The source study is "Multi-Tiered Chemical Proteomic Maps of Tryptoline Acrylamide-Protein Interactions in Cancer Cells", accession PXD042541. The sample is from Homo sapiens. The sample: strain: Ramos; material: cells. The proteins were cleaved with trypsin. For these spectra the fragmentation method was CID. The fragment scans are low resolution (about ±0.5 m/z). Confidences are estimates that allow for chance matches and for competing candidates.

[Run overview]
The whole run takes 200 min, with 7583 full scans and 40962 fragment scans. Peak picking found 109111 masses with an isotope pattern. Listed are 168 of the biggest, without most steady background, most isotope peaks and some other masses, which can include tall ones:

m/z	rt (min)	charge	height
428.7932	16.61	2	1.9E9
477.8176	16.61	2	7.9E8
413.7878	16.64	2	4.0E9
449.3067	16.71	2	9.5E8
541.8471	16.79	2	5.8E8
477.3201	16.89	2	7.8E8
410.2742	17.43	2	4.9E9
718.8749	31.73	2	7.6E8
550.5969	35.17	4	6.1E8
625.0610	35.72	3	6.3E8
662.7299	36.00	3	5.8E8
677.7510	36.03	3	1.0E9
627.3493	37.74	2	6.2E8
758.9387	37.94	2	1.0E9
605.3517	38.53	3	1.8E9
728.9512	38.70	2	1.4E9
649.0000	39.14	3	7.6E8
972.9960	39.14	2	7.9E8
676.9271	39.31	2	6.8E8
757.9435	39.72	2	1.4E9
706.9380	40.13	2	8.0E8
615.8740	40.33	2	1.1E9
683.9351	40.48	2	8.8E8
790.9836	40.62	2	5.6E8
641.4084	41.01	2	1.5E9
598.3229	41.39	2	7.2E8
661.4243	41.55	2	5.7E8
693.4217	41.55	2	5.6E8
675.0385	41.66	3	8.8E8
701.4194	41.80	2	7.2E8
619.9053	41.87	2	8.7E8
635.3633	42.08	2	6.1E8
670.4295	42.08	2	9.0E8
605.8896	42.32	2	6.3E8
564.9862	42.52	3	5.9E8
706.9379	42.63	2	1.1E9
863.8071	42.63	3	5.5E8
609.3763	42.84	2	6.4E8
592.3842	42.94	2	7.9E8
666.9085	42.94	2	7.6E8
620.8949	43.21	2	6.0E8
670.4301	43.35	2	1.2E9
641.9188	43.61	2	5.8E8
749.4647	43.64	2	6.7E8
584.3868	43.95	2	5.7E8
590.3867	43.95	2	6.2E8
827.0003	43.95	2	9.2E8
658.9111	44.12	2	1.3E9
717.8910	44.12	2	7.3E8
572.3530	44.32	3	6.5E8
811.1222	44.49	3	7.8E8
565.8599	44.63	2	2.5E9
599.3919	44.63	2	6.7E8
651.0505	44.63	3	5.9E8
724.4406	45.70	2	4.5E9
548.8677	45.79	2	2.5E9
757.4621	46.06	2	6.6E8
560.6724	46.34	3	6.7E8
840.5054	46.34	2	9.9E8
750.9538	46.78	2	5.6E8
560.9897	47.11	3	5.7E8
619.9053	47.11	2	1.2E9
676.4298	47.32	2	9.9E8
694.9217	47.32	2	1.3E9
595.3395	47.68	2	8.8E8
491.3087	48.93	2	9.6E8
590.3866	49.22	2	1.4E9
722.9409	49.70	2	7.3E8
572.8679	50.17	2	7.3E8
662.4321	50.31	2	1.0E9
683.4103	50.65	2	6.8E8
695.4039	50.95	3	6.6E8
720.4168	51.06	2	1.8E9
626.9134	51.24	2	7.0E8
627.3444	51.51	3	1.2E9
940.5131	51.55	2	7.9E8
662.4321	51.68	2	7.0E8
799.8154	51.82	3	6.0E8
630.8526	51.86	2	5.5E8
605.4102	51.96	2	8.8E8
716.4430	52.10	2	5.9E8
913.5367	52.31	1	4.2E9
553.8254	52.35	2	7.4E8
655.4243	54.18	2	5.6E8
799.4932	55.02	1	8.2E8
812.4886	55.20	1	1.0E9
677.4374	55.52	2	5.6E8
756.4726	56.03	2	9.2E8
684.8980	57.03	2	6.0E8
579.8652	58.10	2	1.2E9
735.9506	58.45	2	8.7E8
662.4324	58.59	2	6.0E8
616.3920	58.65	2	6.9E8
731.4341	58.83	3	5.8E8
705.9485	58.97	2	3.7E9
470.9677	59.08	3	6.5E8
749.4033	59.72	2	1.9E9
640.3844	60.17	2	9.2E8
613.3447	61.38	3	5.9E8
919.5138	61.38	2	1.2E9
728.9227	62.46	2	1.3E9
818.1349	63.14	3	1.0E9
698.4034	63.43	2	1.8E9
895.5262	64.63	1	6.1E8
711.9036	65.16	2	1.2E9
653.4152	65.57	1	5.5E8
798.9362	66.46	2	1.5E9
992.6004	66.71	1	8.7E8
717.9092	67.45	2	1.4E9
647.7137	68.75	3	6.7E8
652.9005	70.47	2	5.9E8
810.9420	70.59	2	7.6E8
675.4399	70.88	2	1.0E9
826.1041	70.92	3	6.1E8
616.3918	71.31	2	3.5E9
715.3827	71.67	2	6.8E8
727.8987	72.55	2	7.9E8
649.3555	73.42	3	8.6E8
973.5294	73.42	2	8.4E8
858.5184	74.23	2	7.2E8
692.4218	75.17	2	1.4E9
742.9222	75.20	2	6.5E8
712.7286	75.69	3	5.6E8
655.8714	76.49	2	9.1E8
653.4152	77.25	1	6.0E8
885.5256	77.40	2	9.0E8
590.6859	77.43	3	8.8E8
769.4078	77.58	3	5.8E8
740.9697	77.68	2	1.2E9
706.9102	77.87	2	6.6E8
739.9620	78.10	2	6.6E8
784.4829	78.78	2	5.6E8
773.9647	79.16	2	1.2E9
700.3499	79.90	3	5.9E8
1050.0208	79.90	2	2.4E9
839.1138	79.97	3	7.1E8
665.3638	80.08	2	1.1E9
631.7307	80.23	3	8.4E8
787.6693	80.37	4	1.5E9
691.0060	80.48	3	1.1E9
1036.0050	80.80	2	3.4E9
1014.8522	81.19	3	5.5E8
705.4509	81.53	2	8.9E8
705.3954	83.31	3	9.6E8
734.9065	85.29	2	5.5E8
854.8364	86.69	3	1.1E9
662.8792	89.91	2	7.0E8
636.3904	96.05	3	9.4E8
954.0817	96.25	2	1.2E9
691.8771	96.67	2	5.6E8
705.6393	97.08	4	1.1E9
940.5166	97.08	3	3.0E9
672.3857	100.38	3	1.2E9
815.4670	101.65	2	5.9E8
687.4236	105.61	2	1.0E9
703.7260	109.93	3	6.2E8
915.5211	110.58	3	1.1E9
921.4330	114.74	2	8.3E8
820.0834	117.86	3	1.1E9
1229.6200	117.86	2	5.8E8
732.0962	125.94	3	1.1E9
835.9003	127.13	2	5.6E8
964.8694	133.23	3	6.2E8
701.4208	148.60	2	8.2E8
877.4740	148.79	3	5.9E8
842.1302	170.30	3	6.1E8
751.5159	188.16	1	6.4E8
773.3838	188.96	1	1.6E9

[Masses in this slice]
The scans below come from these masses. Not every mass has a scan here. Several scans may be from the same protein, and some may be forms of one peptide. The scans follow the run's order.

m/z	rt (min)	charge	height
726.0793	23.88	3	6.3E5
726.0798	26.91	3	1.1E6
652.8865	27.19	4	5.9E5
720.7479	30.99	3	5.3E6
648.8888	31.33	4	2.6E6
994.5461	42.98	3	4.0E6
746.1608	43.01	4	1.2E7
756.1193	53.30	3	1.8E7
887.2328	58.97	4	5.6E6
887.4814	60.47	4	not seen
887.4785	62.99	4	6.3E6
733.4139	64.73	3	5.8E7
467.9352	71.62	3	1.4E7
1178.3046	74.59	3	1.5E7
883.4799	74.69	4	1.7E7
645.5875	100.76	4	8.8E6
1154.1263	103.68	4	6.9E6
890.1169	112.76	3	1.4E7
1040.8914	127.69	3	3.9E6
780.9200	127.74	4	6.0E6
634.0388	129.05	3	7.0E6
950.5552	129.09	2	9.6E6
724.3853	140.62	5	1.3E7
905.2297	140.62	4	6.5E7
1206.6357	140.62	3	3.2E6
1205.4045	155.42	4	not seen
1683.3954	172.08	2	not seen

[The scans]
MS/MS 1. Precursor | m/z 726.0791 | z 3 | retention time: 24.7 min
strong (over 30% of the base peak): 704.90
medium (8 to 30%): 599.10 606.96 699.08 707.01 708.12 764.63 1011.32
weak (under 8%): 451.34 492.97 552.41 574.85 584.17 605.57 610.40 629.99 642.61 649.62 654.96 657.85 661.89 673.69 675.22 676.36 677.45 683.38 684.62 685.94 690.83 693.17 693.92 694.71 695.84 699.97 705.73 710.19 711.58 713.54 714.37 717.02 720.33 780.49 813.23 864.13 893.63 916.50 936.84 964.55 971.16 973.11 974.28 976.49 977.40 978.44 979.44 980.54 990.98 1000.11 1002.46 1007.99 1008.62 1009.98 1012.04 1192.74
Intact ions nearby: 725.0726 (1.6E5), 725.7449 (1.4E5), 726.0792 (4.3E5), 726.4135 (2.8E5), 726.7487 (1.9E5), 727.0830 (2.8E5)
Interpretation: [TMTpro]-K[TMTpro]M[Oxidation]VNDAEPDTK[TMTpro] (confidence 98%)
Fragment matches: y1 +K[TMTpro] = 451.34, y2 +T = 552.41, y4 +PD = 764.63, y6 +AE = 964.55, b5++ = 606.96, b6++ +A = 642.61, b7++ +E = 707.01, b9++ +PD = 813.23

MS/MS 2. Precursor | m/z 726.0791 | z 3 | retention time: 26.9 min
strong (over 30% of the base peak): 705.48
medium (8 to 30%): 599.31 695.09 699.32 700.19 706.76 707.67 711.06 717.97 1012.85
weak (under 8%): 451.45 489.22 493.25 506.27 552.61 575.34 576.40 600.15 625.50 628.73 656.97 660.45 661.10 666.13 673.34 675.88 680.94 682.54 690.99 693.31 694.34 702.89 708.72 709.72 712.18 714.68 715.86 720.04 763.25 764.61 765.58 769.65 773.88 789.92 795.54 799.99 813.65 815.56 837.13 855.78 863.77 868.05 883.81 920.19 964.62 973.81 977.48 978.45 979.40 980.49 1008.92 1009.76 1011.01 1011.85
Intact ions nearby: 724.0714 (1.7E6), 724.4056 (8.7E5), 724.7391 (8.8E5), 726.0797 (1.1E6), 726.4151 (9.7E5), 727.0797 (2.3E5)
Interpretation: [TMTpro]-M[Oxidation]VNDAEPDTK[TMTpro]K[TMTpro] (confidence 90%)
Fragment matches: y1 +K[TMTpro] = 451.45, y5++ = 599.31, y7++ +AE = 699.32, b6 = 980.49

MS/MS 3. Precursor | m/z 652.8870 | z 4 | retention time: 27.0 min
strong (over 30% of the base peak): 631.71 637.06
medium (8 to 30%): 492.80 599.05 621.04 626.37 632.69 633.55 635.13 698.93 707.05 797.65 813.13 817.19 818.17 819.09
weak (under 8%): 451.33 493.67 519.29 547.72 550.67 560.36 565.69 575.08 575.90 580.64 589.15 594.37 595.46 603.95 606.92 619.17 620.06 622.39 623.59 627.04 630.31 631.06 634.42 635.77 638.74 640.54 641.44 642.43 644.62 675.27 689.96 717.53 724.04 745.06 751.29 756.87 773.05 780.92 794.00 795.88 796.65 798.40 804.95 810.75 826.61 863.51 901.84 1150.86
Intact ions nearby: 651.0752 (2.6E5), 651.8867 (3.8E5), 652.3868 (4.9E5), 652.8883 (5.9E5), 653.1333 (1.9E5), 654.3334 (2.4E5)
Relative to scan 1, this peptide measures about 432.30 Da heavier. The peaks in common include scan 1's b7++, b9++ and y1.
Interpretation: [TMTpro]-K[TMTpro]M[Oxidation]VNDAEPDTK[TMTpro]K[TMTpro] (confidence 90%)
Fragment matches: y1 +K[TMTpro] = 451.33, y5++ = 599.05, y7++ +AE = 698.93, b7++ = 707.05, b9++ +PD = 813.13, y3++ or b3++ = 492.80

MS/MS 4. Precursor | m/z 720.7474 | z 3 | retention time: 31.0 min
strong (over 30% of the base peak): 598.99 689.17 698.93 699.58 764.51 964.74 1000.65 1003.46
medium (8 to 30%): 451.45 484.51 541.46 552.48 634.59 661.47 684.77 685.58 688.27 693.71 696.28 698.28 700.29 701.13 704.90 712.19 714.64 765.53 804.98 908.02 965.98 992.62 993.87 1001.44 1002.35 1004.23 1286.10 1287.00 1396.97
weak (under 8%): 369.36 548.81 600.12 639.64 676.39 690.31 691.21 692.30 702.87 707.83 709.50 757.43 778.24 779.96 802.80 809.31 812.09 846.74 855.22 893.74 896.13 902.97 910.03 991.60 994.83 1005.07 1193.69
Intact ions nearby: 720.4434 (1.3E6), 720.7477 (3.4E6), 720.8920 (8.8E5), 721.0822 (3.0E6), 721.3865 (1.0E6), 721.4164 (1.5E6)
Compared with scan 1, the neutral mass is about 16.00 Da lighter. Recurring here: scan 1's y1, y2, y4 and y6. Moved by the same mass, divided by the ion's charge: that scan's b5++ to 598.99, b6++ to 634.59, b7++ to 698.93, b9++ to 804.98.
Interpretation: [TMTpro]-K[TMTpro]MVNDAEPDTK[TMTpro] (confidence 99%)
Fragment matches: y1 +K[TMTpro] = 451.45, y2 +T = 552.48, y4 +PD = 764.51, y5 +E = 893.74, y6 +A = 964.74, y8 +ND = 1193.69, b1++ +[TMTpro]-K[TMTpro] = 369.36, b3++ +MV = 484.51, b4++ +N = 541.46, b5++ +D = 598.99, b6++ +A = 634.59, b7 +E = 1396.97, b7++ = 698.93, b9++ +PD = 804.98, b10-H2O++ = 846.74, a1 = 709.50, y4 13C = 765.53

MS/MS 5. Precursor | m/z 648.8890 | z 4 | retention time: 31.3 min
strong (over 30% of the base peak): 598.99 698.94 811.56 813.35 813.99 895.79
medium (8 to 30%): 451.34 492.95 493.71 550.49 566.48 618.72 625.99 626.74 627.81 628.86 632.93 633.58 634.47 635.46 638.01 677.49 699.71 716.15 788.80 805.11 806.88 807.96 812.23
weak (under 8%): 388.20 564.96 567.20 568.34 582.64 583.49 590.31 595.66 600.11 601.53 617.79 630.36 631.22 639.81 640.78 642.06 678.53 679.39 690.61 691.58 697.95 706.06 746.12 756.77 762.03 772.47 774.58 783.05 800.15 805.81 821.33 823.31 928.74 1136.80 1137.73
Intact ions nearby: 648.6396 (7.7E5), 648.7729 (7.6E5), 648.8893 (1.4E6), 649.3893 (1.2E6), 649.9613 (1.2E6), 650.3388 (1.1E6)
Against scan 4, the neutral mass is about 432.31 Da heavier. Shared peaks include that scan's b6++, b9++ and y1.
Interpretation: [TMTpro]-K[TMTpro]MVNDAEPDTK[TMTpro]K[TMTpro] (confidence 99%)
Fragment matches: y1 +K[TMTpro] = 451.34, y3++ +TK[TMTpro] = 492.95, y4++ +D = 550.49, y9++ = 813.35, y11++ +MV = 928.74, b6++ = 634.47, b9++ +EPD = 805.11, b5++ or y5++ = 598.99, y7++ or b7++ = 698.94

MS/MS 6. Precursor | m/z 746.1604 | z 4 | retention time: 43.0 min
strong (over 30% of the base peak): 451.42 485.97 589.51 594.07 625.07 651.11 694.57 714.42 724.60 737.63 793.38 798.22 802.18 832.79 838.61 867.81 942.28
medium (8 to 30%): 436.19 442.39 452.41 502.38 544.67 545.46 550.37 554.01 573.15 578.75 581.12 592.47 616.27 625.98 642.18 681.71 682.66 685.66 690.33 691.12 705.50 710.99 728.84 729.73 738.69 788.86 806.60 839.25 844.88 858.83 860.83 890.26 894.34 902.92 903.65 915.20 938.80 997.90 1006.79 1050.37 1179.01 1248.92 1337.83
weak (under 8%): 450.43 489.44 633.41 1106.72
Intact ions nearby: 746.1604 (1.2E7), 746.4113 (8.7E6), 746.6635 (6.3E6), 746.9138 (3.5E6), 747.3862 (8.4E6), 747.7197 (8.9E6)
Interpretation: [TMTpro]-STVLTNGEAAMQSSNSESK[TMTpro]K[TMTpro] (confidence 99%)
Fragment matches: y1 +K[TMTpro] = 451.42, y2++ +K[TMTpro] = 442.39, y3++ +S = 485.97, y5++ +SE = 594.07, y6++ +N = 651.11, y7++ +S = 694.57, y9++ +QS = 802.18, y10++ +M = 867.81, y12++ +AA = 938.80, b3 +[TMTpro]-STV = 592.47, b4 +L = 705.50, b5 +T = 806.60, b7++ +NG = 489.44, b8 +E = 1106.72, b10 +AA = 1248.92, b10++ = 625.07, b11++ +M = 690.33, b13++ +QS = 798.22, b16++ +SNS = 942.28, b17++ +E = 1006.79, b18++ +S = 1050.37, b14-H2O++ = 832.79, y1 13C = 452.41

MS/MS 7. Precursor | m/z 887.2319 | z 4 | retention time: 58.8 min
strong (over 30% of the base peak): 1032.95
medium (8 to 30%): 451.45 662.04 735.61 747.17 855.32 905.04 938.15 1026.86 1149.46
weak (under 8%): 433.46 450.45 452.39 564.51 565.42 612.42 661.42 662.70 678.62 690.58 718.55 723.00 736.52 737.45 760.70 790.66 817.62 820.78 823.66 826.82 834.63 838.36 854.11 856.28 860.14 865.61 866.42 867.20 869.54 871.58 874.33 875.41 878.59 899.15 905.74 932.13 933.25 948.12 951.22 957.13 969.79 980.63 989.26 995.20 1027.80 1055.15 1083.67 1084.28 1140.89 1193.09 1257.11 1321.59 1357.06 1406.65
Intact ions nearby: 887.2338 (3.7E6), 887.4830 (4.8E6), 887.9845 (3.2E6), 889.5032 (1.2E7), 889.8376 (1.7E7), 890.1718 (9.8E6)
Interpretation: [TMTpro]-QK[TMTpro]PM[Oxidation]NVGLSETQNGGMSQEAVGNIK[TMTpro] (confidence 99%)
Fragment matches: y1 +K[TMTpro] = 451.45, y2 +I = 564.51, y3 +N = 678.62, y4 +G = 735.61, y5 +V = 834.63, y6 +A = 905.74, b6++ = 662.04, b8++ +GL = 747.17, b9++ +S = 790.66, b10++ +E = 855.32, b12++ +TQ = 969.79, b13++ +N = 1026.86, b14++ +G = 1055.15, b15++ +G = 1083.67, b16++ +M = 1149.46, y4-NH3 = 718.55, y14-H2O++ = 860.14, y24-H2O+++ or b24+++ = 1032.95, y1 13C = 452.39, y4 13C = 736.52

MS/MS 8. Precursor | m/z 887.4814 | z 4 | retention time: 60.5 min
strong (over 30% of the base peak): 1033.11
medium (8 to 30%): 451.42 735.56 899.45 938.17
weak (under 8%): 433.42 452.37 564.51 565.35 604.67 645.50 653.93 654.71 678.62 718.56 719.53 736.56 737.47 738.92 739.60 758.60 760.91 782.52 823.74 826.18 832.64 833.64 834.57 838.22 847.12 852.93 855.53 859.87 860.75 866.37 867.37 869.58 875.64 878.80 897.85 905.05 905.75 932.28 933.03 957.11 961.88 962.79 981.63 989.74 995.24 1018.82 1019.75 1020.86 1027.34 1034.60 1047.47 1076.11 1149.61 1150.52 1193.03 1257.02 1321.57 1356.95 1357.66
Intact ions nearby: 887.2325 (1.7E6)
Against scan 7, the neutral mass is about 1.00 Da heavier. The peaks in common include scan 7's y1, y2, y3, y4, y5 and y6.
Interpretation: [TMTpro]-QK[TMTpro]PMNVGLSETQN[Deamidated]GGM[Oxidation]SQEAVGNIK[TMTpro] (confidence 75%); or [TMTpro]-QK[TMTpro]PMNVGLSETQ[Deamidated]NGGM[Oxidation]SQEAVGNIK[TMTpro] (confidence 15%)
Localization is not certain.
Fragment matches for the leading candidate: y1 +K[TMTpro] = 451.42, y2 +I = 564.51, y3 +N = 678.62, y4 +G = 735.56, y5 +V = 834.57, y6 +A = 905.75, y7 +E = 1034.60, b15++ = 1076.11, y24-H2O+++ or b24+++ = 1033.11, y1 13C = 452.37, y4 13C = 736.56

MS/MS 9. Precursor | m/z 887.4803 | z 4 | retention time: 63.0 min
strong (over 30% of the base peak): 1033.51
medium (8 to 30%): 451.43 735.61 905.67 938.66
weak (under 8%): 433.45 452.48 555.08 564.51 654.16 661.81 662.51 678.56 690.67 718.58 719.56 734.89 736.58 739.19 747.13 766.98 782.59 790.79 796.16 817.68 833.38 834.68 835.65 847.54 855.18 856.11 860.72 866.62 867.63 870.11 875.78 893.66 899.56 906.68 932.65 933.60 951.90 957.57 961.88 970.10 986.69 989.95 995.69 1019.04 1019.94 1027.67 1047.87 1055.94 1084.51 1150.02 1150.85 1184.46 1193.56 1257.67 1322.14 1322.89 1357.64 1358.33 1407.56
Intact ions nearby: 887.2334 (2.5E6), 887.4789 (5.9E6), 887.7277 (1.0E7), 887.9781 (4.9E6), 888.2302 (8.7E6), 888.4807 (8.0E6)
Interpretation: [TMTpro]-QK[TMTpro]PM[Oxidation]NVGLSETQN[Deamidated]GGMSQEAVGNIK[TMTpro] (confidence 45%); or [TMTpro]-QK[TMTpro]PM[Oxidation]NVGLSETQ[Deamidated]NGGMSQEAVGNIK[TMTpro] (confidence 15%); or [TMTpro]-QK[TMTpro]PM[Oxidation]N[Deamidated]VGLSETQNGGMSQEAVGNIK[TMTpro] (confidence 10%); or [TMTpro]-Q[Deamidated]K[TMTpro]PM[Oxidation]NVGLSETQNGGMSQEAVGNIK[TMTpro] (confidence 10%)
Localization is not certain.
Fragment matches for the leading candidate: y1 +K[TMTpro] = 451.43, y2 +I = 564.51, y3 +N = 678.56, y4 +G = 735.61, y5 +V = 834.68, y6 +A = 905.67, b8++ = 747.13, b10++ +SE = 855.18, y4-NH3 = 718.58, y1 13C = 452.48, y4 13C = 736.58, y5 13C = 835.65, y6 13C = 906.68

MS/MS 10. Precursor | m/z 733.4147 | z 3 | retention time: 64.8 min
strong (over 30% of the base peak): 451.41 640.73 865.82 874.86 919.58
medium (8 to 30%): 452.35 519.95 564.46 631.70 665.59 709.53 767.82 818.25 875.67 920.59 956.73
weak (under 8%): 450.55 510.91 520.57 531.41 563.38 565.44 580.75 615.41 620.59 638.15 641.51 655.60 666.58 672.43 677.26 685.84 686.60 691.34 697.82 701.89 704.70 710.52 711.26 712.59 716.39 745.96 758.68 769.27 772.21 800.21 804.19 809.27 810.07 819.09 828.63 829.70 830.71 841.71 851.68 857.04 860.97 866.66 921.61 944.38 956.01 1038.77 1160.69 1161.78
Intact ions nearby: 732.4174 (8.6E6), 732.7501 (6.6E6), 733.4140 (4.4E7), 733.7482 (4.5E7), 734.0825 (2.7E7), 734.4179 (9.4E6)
Interpretation: GHVTQDAPIPGSPLYTIK[TMTpro] (confidence 99%)
Fragment matches: y1 +K[TMTpro] = 451.41, y2 +I = 564.46, y3 +T = 665.59, y4 +Y = 828.63, y6 +PL = 1038.77, y6++ = 519.95, y9++ +PGS = 640.73, b7 = 709.53, b9 +PI = 919.58, b12 +PGS = 1160.69, b15++ +PLY = 767.82, b16++ +T = 818.25, b17++ +I = 874.86, y9-H2O++ = 631.70, b17-H2O++ = 865.82, y1 13C = 452.35, y2 13C = 565.44, y3 13C = 666.58, b7 13C = 710.52, y4 13C = 829.70, b9 13C = 920.59

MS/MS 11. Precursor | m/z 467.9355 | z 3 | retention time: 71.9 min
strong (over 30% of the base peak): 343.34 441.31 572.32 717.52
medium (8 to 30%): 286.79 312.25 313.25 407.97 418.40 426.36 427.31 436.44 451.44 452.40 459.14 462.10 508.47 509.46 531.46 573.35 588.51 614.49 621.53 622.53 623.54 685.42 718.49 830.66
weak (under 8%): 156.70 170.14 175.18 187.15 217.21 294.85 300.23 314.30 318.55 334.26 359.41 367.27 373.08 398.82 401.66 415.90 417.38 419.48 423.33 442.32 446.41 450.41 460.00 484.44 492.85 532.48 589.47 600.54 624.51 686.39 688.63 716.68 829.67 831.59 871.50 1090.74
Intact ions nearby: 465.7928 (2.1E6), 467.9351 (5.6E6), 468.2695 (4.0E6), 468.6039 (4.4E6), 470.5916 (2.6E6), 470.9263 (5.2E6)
Interpretation: [TMTpro]-LLGEIMEHR (confidence 99%)
Fragment matches: y1 +R = 175.18, y2 +H = 312.25, y2++ = 156.70, y3 +E = 441.31, y4 +M = 572.32, y4++ = 286.79, y5 +I = 685.42, y5++ = 343.34, y6++ +E = 407.97, y7 +G = 871.50, y7++ = 436.44, y8++ +L = 492.85, b1 +[TMTpro]-L = 418.40, b2 +L = 531.46, b3 +G = 588.51, b4 +E = 717.52, b4++ = 359.41, b5 +I = 830.66, b5++ = 415.90, b7 +ME = 1090.74, b8++ +H = 614.49, y3-H2O = 423.33, y5-H2O++ = 334.26, y7-H2O++ = 427.31, parent-H2O+++ = 462.10, b1 13C = 419.48, y3 13C = 442.32, b2 13C = 532.48, y4 13C = 573.35, b3 13C = 589.47, y5 13C = 686.39, b4 13C = 718.49, b5 13C = 831.59

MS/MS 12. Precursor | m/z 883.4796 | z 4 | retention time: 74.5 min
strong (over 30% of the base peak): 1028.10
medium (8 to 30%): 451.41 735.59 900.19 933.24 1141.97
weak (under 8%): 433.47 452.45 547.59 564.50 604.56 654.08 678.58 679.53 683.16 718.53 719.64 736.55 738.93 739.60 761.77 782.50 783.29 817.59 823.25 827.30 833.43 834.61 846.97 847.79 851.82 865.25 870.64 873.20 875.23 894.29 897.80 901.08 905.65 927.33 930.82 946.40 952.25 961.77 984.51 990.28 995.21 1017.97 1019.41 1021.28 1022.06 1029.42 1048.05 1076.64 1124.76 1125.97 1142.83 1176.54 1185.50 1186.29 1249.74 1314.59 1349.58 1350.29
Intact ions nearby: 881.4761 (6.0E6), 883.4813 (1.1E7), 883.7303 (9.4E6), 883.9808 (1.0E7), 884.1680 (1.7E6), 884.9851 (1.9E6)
Relative to scan 7, the neutral mass is about 15.01 Da lighter. Shared peaks include scan 7's y1, y2, y3, y4 and y5. Moved by the same mass, divided by the ion's charge: that scan's b6++ to 654.08, b16++ to 1141.97.
Interpretation: [TMTpro]-QK[TMTpro]PMNVGLSETQN[Deamidated]GGMSQEAVGNIK[TMTpro] (confidence 80%); or [TMTpro]-QK[TMTpro]PMNVGLSETQ[Deamidated]NGGMSQEAVGNIK[TMTpro] (confidence 5%)
Localization is not certain.
Fragment matches for the leading candidate: y1 +K[TMTpro] = 451.41, y2 +I = 564.50, y3 +N = 678.58, y4 +G = 735.59, y5 +V = 834.61, y17++ = 1028.10, b5++ = 604.56, b6++ +V = 654.08, b11++ = 897.80, b12++ +Q = 961.77, b16++ = 1141.97, y4-NH3 = 718.53, y5-NH3 = 817.59, y1 13C = 452.45, y3 13C = 679.53, y4 13C = 736.55

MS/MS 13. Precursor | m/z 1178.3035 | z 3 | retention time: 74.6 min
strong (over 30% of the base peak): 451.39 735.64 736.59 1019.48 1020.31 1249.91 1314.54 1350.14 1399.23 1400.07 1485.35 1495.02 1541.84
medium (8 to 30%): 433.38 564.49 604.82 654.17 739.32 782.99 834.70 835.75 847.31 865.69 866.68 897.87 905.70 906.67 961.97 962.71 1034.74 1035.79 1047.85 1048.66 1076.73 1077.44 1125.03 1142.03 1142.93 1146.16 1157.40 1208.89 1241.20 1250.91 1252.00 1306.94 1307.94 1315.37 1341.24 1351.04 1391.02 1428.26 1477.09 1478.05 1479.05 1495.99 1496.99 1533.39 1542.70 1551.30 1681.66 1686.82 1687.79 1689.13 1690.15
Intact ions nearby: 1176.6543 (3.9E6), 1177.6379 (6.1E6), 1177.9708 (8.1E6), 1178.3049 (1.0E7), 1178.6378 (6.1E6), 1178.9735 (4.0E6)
Interpretation: [TMTpro]-QK[TMTpro]PMN[Deamidated]VGLSETQNGGMSQEAVGNIK[TMTpro] as its M+2 isotope (confidence 85%)
Fragment matches: y1 +K[TMTpro] = 451.39, y2 +I = 564.49, y4 +GN = 735.64, y5 +V = 834.70, y6 +A = 905.70, y7 +E = 1034.74, y9 +SQ = 1249.91, y12 +GGM = 1495.02, b1 +[TMTpro]-Q = 433.38, b2 +K[TMTpro] = 865.69, b5 +PMN[Deamidated] = 1208.89, b13++ = 1019.48, b14++ +G = 1047.85, b16++ +GM = 1142.03, y4 13C = 736.59, y5 13C = 835.75, b2 13C = 866.68, y7 13C = 1035.79, y9 13C = 1250.91, y12 13C = 1495.99

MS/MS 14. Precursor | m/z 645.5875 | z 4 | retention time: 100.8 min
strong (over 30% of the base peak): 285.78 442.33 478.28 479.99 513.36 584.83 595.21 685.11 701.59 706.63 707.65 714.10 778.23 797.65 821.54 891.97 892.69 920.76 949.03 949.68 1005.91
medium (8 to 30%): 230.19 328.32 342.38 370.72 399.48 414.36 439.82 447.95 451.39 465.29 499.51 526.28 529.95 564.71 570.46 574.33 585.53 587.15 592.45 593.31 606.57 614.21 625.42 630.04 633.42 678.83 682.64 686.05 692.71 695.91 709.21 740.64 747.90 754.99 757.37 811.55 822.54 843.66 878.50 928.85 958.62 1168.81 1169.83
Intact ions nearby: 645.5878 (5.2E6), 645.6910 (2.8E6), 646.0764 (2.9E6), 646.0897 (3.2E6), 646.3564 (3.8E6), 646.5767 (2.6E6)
Interpretation: [TMTpro]-HQLGGPMWAEPIHDLDFVGR (confidence 99%)
Fragment matches: y4 = 478.28, y5 +D = 593.31, y7 +DL = 821.54, y8 +H = 958.62, y8++ = 479.99, y10 +PI = 1168.81, y10++ = 584.83, y12++ +AE = 685.11, y13++ +W = 778.23, y14++ +M = 843.66, y15++ +P = 891.97, y15+++ = 595.21, y16++ +G = 920.76, y16+++ = 614.21, y17++ +G = 949.03, y18++ +L = 1005.91, b1 +[TMTpro]-H = 442.33, b2 +Q = 570.46, b2++ = 285.78, b3++ +L = 342.38, b4 +G = 740.64, b5 +G = 797.65, b5++ = 399.48, b6++ +P = 447.95, b8++ +MW = 606.57, b11++ +AEP = 754.99, b12++ +I = 811.55, b16+++ = 701.59, a1 = 414.36, y6 or b10++ = 706.63, y7 13C = 822.54, y10 13C = 1169.83

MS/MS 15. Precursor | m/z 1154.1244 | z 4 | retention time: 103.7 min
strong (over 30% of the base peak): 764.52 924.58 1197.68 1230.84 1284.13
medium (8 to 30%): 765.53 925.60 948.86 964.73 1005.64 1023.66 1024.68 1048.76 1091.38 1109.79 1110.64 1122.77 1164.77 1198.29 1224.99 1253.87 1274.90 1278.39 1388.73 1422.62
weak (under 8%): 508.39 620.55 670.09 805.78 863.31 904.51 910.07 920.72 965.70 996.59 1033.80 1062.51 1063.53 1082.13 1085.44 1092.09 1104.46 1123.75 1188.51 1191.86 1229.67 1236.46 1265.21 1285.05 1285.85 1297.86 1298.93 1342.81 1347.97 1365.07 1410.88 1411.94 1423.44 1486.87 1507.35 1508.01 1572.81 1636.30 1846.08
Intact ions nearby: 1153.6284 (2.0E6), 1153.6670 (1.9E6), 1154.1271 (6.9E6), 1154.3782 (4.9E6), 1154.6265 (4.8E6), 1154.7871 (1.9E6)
Interpretation: [TMTpro]-K[TMTpro]EPLYVGVDDDK[TMTpro]AN[Deamidated]ATVDGLEQGYVVC[Carbamidomethyl]PSEK[TMTpro] (confidence 70%)
Fragment matches: y4 = 764.52, y5 +C[Carbamidomethyl] = 924.58, y6 +V = 1023.66, y7 +V = 1122.77, y9 +GY = 1342.81, b5++ = 620.55, b6++ +V = 670.09, b9++ +GVD = 805.78, b10++ +D = 863.31, b11++ +D = 920.72, b15++ = 1265.21, b18++ +TVD = 1422.62, b20++ +GL = 1508.01, b22+++ +EQ = 1091.38, b23+++ +G = 1110.64, b24+++ +Y = 1164.77, b25+++ +V = 1197.68, b26+++ +V = 1230.84, b27+++ +C[Carbamidomethyl] = 1284.13, b30+++ +PSE = 1388.73, y6-H2O or b20+++ = 1005.64, a4 or b21+++ = 1048.76, y4 13C = 765.53, y5 13C = 925.60, y6 13C = 1024.68, y7 13C = 1123.75

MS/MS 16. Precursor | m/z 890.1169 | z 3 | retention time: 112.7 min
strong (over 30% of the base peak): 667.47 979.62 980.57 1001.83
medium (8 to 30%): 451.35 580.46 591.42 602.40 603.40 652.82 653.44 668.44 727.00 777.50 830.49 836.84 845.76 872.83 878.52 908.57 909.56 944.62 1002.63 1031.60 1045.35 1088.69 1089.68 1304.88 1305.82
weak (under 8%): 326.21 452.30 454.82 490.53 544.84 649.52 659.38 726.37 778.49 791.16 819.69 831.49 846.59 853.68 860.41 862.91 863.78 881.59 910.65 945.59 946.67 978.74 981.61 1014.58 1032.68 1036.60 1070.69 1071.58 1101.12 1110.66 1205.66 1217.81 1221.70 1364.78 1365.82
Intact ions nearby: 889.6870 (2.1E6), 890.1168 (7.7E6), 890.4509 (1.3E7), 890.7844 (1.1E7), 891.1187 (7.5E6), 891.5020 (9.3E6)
Interpretation: [TMTpro]-GSAAWMAPEVFEGSNYSEK[TMTpro] (confidence 99%)
Fragment matches: y1 +K[TMTpro] = 451.35, y2 +E = 580.46, y3 +S = 667.47, y4 +Y = 830.49, y5 +N = 944.62, y6 +S = 1031.60, y7 +G = 1088.69, y7++ = 544.84, y8 +E = 1217.81, y9 +F = 1364.78, y12++ +PEV = 845.76, y17++ = 1110.66, b4 = 591.42, b5 +W = 777.50, b6 +M = 908.57, b7 +A = 979.62, b9 +PE = 1205.66, b9++ = 603.40, b10 +V = 1304.88, b10++ = 652.82, b11++ +F = 726.37, b12++ +E = 791.16, b13++ +G = 819.69, b14++ +S = 862.91, b16++ +NY = 1001.83, b17++ +S = 1045.35, y3-H2O = 649.52, y6-NH3 = 1014.58, y7-H2O = 1070.69, y7-NH3 = 1071.58, y1 13C = 452.30, y3 13C = 668.44, b5 13C = 778.49, y4 13C = 831.49, b6 13C = 909.56, y5 13C = 945.59, b7 13C = 980.57, y6 13C = 1032.68, y7 13C = 1089.68, b10 13C = 1305.82, y9 13C = 1365.82

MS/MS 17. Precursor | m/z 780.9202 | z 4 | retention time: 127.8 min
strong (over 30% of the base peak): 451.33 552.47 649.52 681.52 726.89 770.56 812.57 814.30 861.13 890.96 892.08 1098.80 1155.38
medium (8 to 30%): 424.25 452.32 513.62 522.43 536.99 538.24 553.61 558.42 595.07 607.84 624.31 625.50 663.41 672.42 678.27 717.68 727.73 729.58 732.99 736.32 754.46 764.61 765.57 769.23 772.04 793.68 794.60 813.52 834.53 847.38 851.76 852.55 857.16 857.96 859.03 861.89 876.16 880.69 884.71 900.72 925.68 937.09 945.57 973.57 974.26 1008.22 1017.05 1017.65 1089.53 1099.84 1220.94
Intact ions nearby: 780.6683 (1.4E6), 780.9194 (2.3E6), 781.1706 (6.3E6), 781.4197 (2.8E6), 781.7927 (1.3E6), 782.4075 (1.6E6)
Interpretation: [TMTpro]-ATQLEQMK[TMTpro]EDYSYIMETK[TMTpro] (confidence 99%)
Fragment matches: y1 +K[TMTpro] = 451.33, y2 +T = 552.47, y3 +E = 681.52, y4 +M = 812.57, y5 +I = 925.68, b5 = 847.38, b9++ = 834.53, b11++ +DY = 973.57, b12++ +S = 1017.05, b13++ +Y = 1098.80, b14++ +I = 1155.38, b15++ +M = 1220.94, y11++ or b12-H2O++ = 1008.22, y1 13C = 452.32, y2 13C = 553.61, y4 13C = 813.52

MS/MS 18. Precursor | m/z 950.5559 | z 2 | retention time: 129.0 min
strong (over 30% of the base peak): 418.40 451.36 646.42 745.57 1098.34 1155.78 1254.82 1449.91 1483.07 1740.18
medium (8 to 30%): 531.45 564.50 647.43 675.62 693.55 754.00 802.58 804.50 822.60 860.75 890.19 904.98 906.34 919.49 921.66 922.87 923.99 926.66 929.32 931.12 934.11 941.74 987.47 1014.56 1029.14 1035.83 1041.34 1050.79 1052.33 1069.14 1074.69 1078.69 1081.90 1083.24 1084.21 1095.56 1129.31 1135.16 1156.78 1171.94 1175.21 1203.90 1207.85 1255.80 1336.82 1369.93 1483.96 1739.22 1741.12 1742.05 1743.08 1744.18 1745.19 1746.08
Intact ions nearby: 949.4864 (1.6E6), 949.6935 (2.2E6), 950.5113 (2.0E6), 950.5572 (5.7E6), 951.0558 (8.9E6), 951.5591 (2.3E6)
Interpretation: [TMTpro]-ILDVGFEEELK[TMTpro] (confidence 99%)
Fragment matches: y1 +K[TMTpro] = 451.36, y2 +L = 564.50, y3 +E = 693.55, y4 +E = 822.60, y7 +GFE = 1155.78, y8 +V = 1254.82, y9 +D = 1369.93, y10 +L = 1483.07, b1 +[TMTpro]-I = 418.40, b2 +L = 531.45, b3 +D = 646.42, b4 +V = 745.57, b5 +G = 802.58, b7 +FE = 1078.69, b8 +E = 1207.85, b9 +E = 1336.82, b10 +L = 1449.91, y3-H2O = 675.62, a6 = 921.66, parent-H2O++ = 941.74, b3 13C = 647.43, y7 13C = 1156.78, y8 13C = 1255.80, y10 13C = 1483.96

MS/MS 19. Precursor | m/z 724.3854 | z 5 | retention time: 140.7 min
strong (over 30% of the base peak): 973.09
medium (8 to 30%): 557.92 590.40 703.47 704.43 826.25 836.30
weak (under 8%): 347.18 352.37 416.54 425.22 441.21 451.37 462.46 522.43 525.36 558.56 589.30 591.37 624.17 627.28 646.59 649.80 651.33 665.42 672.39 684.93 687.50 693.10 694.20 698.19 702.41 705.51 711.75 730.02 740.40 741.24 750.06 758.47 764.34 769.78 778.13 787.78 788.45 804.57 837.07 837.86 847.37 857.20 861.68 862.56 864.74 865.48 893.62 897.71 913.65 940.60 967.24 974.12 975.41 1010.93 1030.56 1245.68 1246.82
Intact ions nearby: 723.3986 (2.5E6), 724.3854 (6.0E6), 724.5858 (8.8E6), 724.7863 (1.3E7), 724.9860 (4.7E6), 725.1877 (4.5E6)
Interpretation: [TMTpro]-GLDIPEVDWIVQYDPPDDPK[TMTpro]EYIHR (confidence 90%)
Fragment matches: y3 +IHR = 425.22, y7 = 1246.82, y11++ = 836.30, y12++ +D = 893.62, b3 +[TMTpro]-GLD = 590.40, b4 +I = 703.47, y17+++ or b12-H2O++ = 826.25, b3 13C = 591.37, b4 13C = 704.43

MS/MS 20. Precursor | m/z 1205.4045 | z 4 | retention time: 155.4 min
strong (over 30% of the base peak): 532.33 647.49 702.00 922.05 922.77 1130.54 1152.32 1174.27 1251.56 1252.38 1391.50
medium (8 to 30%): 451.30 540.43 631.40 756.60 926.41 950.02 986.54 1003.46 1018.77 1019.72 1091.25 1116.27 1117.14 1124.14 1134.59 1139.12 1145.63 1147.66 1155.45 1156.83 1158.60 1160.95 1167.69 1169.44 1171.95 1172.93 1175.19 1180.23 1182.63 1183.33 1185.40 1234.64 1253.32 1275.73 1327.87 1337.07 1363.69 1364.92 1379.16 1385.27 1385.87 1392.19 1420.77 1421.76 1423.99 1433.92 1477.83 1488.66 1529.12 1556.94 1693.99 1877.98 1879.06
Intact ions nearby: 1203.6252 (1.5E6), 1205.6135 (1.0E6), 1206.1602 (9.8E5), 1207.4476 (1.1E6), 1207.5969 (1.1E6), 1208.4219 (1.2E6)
Interpretation: [TMTpro]-YYPTAEEVYGPEVETIVQEEDTQ[Deamidated]PLTEPIIK[TMTpro]PVK[TMTpro] (confidence 75%); or [TMTpro]-YYPTAEEVYGPEVETIVQ[Deamidated]EEDTQPLTEPIIK[TMTpro]PVK[TMTpro] (confidence 5%)
Localization is not certain.
Fragment matches for the leading candidate: y1 +K[TMTpro] = 451.30, y3 +PV = 647.49, y4++ +K[TMTpro] = 540.43, y7++ +PII = 702.00, y11++ = 922.05, b2 +[TMTpro]-YY = 631.40, b7 = 1158.60, b9 +VY = 1420.77, b10 +G = 1477.83, b19++ = 1251.56, b23++ = 1488.66, y2-H2O = 532.33, b11-H2O = 1556.94, b9 13C = 1421.76

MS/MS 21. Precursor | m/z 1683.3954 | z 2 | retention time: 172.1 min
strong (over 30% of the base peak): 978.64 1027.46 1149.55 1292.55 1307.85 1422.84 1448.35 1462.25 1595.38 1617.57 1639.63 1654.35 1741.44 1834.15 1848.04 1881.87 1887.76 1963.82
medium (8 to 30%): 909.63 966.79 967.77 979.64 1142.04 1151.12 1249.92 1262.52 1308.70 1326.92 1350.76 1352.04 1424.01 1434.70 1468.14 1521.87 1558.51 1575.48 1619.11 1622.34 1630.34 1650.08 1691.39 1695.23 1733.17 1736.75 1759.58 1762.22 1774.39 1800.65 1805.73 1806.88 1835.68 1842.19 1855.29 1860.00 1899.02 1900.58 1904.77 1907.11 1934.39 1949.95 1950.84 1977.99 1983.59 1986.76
Interpretation: [TMTpro]-SIWAFGPDATGPNILVDDTLPSEVDK[TMTpro] (confidence 90%)
Fragment matches: y6 = 978.64, y9 +DTL = 1307.85, y10 +D = 1422.84, y11 +V = 1521.87, b5 = 909.63, b6 +G = 966.79, b9 +PDA = 1249.92, b10 +T = 1350.76, b13 +GPN = 1619.11, b6 13C = 967.77, y6 13C = 979.64, y9 13C = 1308.70, y10 13C = 1424.01

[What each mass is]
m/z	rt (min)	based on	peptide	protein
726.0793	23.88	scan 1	[TMTpro]-K[TMTpro]M[Oxidation]VNDAEPDTK[TMTpro]	DDX18
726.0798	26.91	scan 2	[TMTpro]-M[Oxidation]VNDAEPDTK[TMTpro]K[TMTpro]	DDX18
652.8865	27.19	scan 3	[TMTpro]-K[TMTpro]M[Oxidation]VNDAEPDTK[TMTpro]K[TMTpro]	DDX18
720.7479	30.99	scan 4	[TMTpro]-K[TMTpro]MVNDAEPDTK[TMTpro]	DDX18
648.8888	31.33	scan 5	[TMTpro]-K[TMTpro]MVNDAEPDTK[TMTpro]K[TMTpro]	DDX18
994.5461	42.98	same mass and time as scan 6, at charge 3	[TMTpro]-STVLTNGEAAMQSSNSESK[TMTpro]K[TMTpro]	DDX18
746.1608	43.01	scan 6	[TMTpro]-STVLTNGEAAMQSSNSESK[TMTpro]K[TMTpro]	DDX18
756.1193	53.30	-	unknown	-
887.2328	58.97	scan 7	[TMTpro]-QK[TMTpro]PM[Oxidation]NVGLSETQNGGMSQEAVGNIK[TMTpro]	DDX18
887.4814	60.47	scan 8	[TMTpro]-QK[TMTpro]PMNVGLSETQN[Deamidated]GGM[Oxidation]SQEAVGNIK[TMTpro] (site uncertain)	DDX18
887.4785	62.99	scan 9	[TMTpro]-QK[TMTpro]PM[Oxidation]NVGLSETQN[Deamidated]GGMSQEAVGNIK[TMTpro] (only a guess)	DDX18, if the peptide is right
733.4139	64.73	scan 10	GHVTQDAPIPGSPLYTIK[TMTpro]	EFTUD2
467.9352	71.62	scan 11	[TMTpro]-LLGEIMEHR	SMC6
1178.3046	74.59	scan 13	[TMTpro]-QK[TMTpro]PMN[Deamidated]VGLSETQNGGMSQEAVGNIK[TMTpro] as its M+2 isotope	DDX18
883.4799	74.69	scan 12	[TMTpro]-QK[TMTpro]PMNVGLSETQN[Deamidated]GGMSQEAVGNIK[TMTpro] (site uncertain)	DDX18
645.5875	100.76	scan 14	[TMTpro]-HQLGGPMWAEPIHDLDFVGR	TRMT1
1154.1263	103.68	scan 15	[TMTpro]-K[TMTpro]EPLYVGVDDDK[TMTpro]AN[Deamidated]ATVDGLEQGYVVC[Carbamidomethyl]PSEK[TMTpro] (uncertain)	DDX18, if the peptide is right
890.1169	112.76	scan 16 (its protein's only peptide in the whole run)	[TMTpro]-GSAAWMAPEVFEGSNYSEK[TMTpro]	MAP3K7 (rests on one peptide)
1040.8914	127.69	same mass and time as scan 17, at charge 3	[TMTpro]-ATQLEQMK[TMTpro]EDYSYIMETK[TMTpro]	SMC6
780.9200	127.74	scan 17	[TMTpro]-ATQLEQMK[TMTpro]EDYSYIMETK[TMTpro]	SMC6
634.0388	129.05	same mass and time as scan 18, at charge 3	[TMTpro]-ILDVGFEEELK[TMTpro]	DDX18
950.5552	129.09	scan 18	[TMTpro]-ILDVGFEEELK[TMTpro]	DDX18
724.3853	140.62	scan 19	[TMTpro]-GLDIPEVDWIVQYDPPDDPK[TMTpro]EYIHR	DDX18
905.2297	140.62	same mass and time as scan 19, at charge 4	[TMTpro]-GLDIPEVDWIVQYDPPDDPK[TMTpro]EYIHR	DDX18
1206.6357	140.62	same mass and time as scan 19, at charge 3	[TMTpro]-GLDIPEVDWIVQYDPPDDPK[TMTpro]EYIHR	DDX18
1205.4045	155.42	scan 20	[TMTpro]-YYPTAEEVYGPEVETIVQEEDTQ[Deamidated]PLTEPIIK[TMTpro]PVK[TMTpro] (site uncertain)	EFTUD2
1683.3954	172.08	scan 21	[TMTpro]-SIWAFGPDATGPNILVDDTLPSEVDK[TMTpro]	EFTUD2

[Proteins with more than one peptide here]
- Scans 1, 2, 3, 4, 5, 6, 7, 8, 12, 13, 18 and 19: 7 peptides of ATP-dependent RNA helicase DDX18 (DDX18, Q9NVP1). These scans cover residues 58-82, 90-109, 116-127, 338-348 and 488-512 of its 670 residues. Scans 9 and 15 may belong here too.
- Scans 10, 20 and 21: 3 peptides of 116 kDa U5 small nuclear ribonucleoprotein component (EFTUD2, Q15029). These scans cover residues 65-98, 731-756 and 855-872 of its 972 residues.
- Scans 11 and 17: 2 peptides of Structural maintenance of chromosomes protein 6 (SMC6, Q96SB8). These scans cover residues 213-230 and 918-926 of its 1091 residues.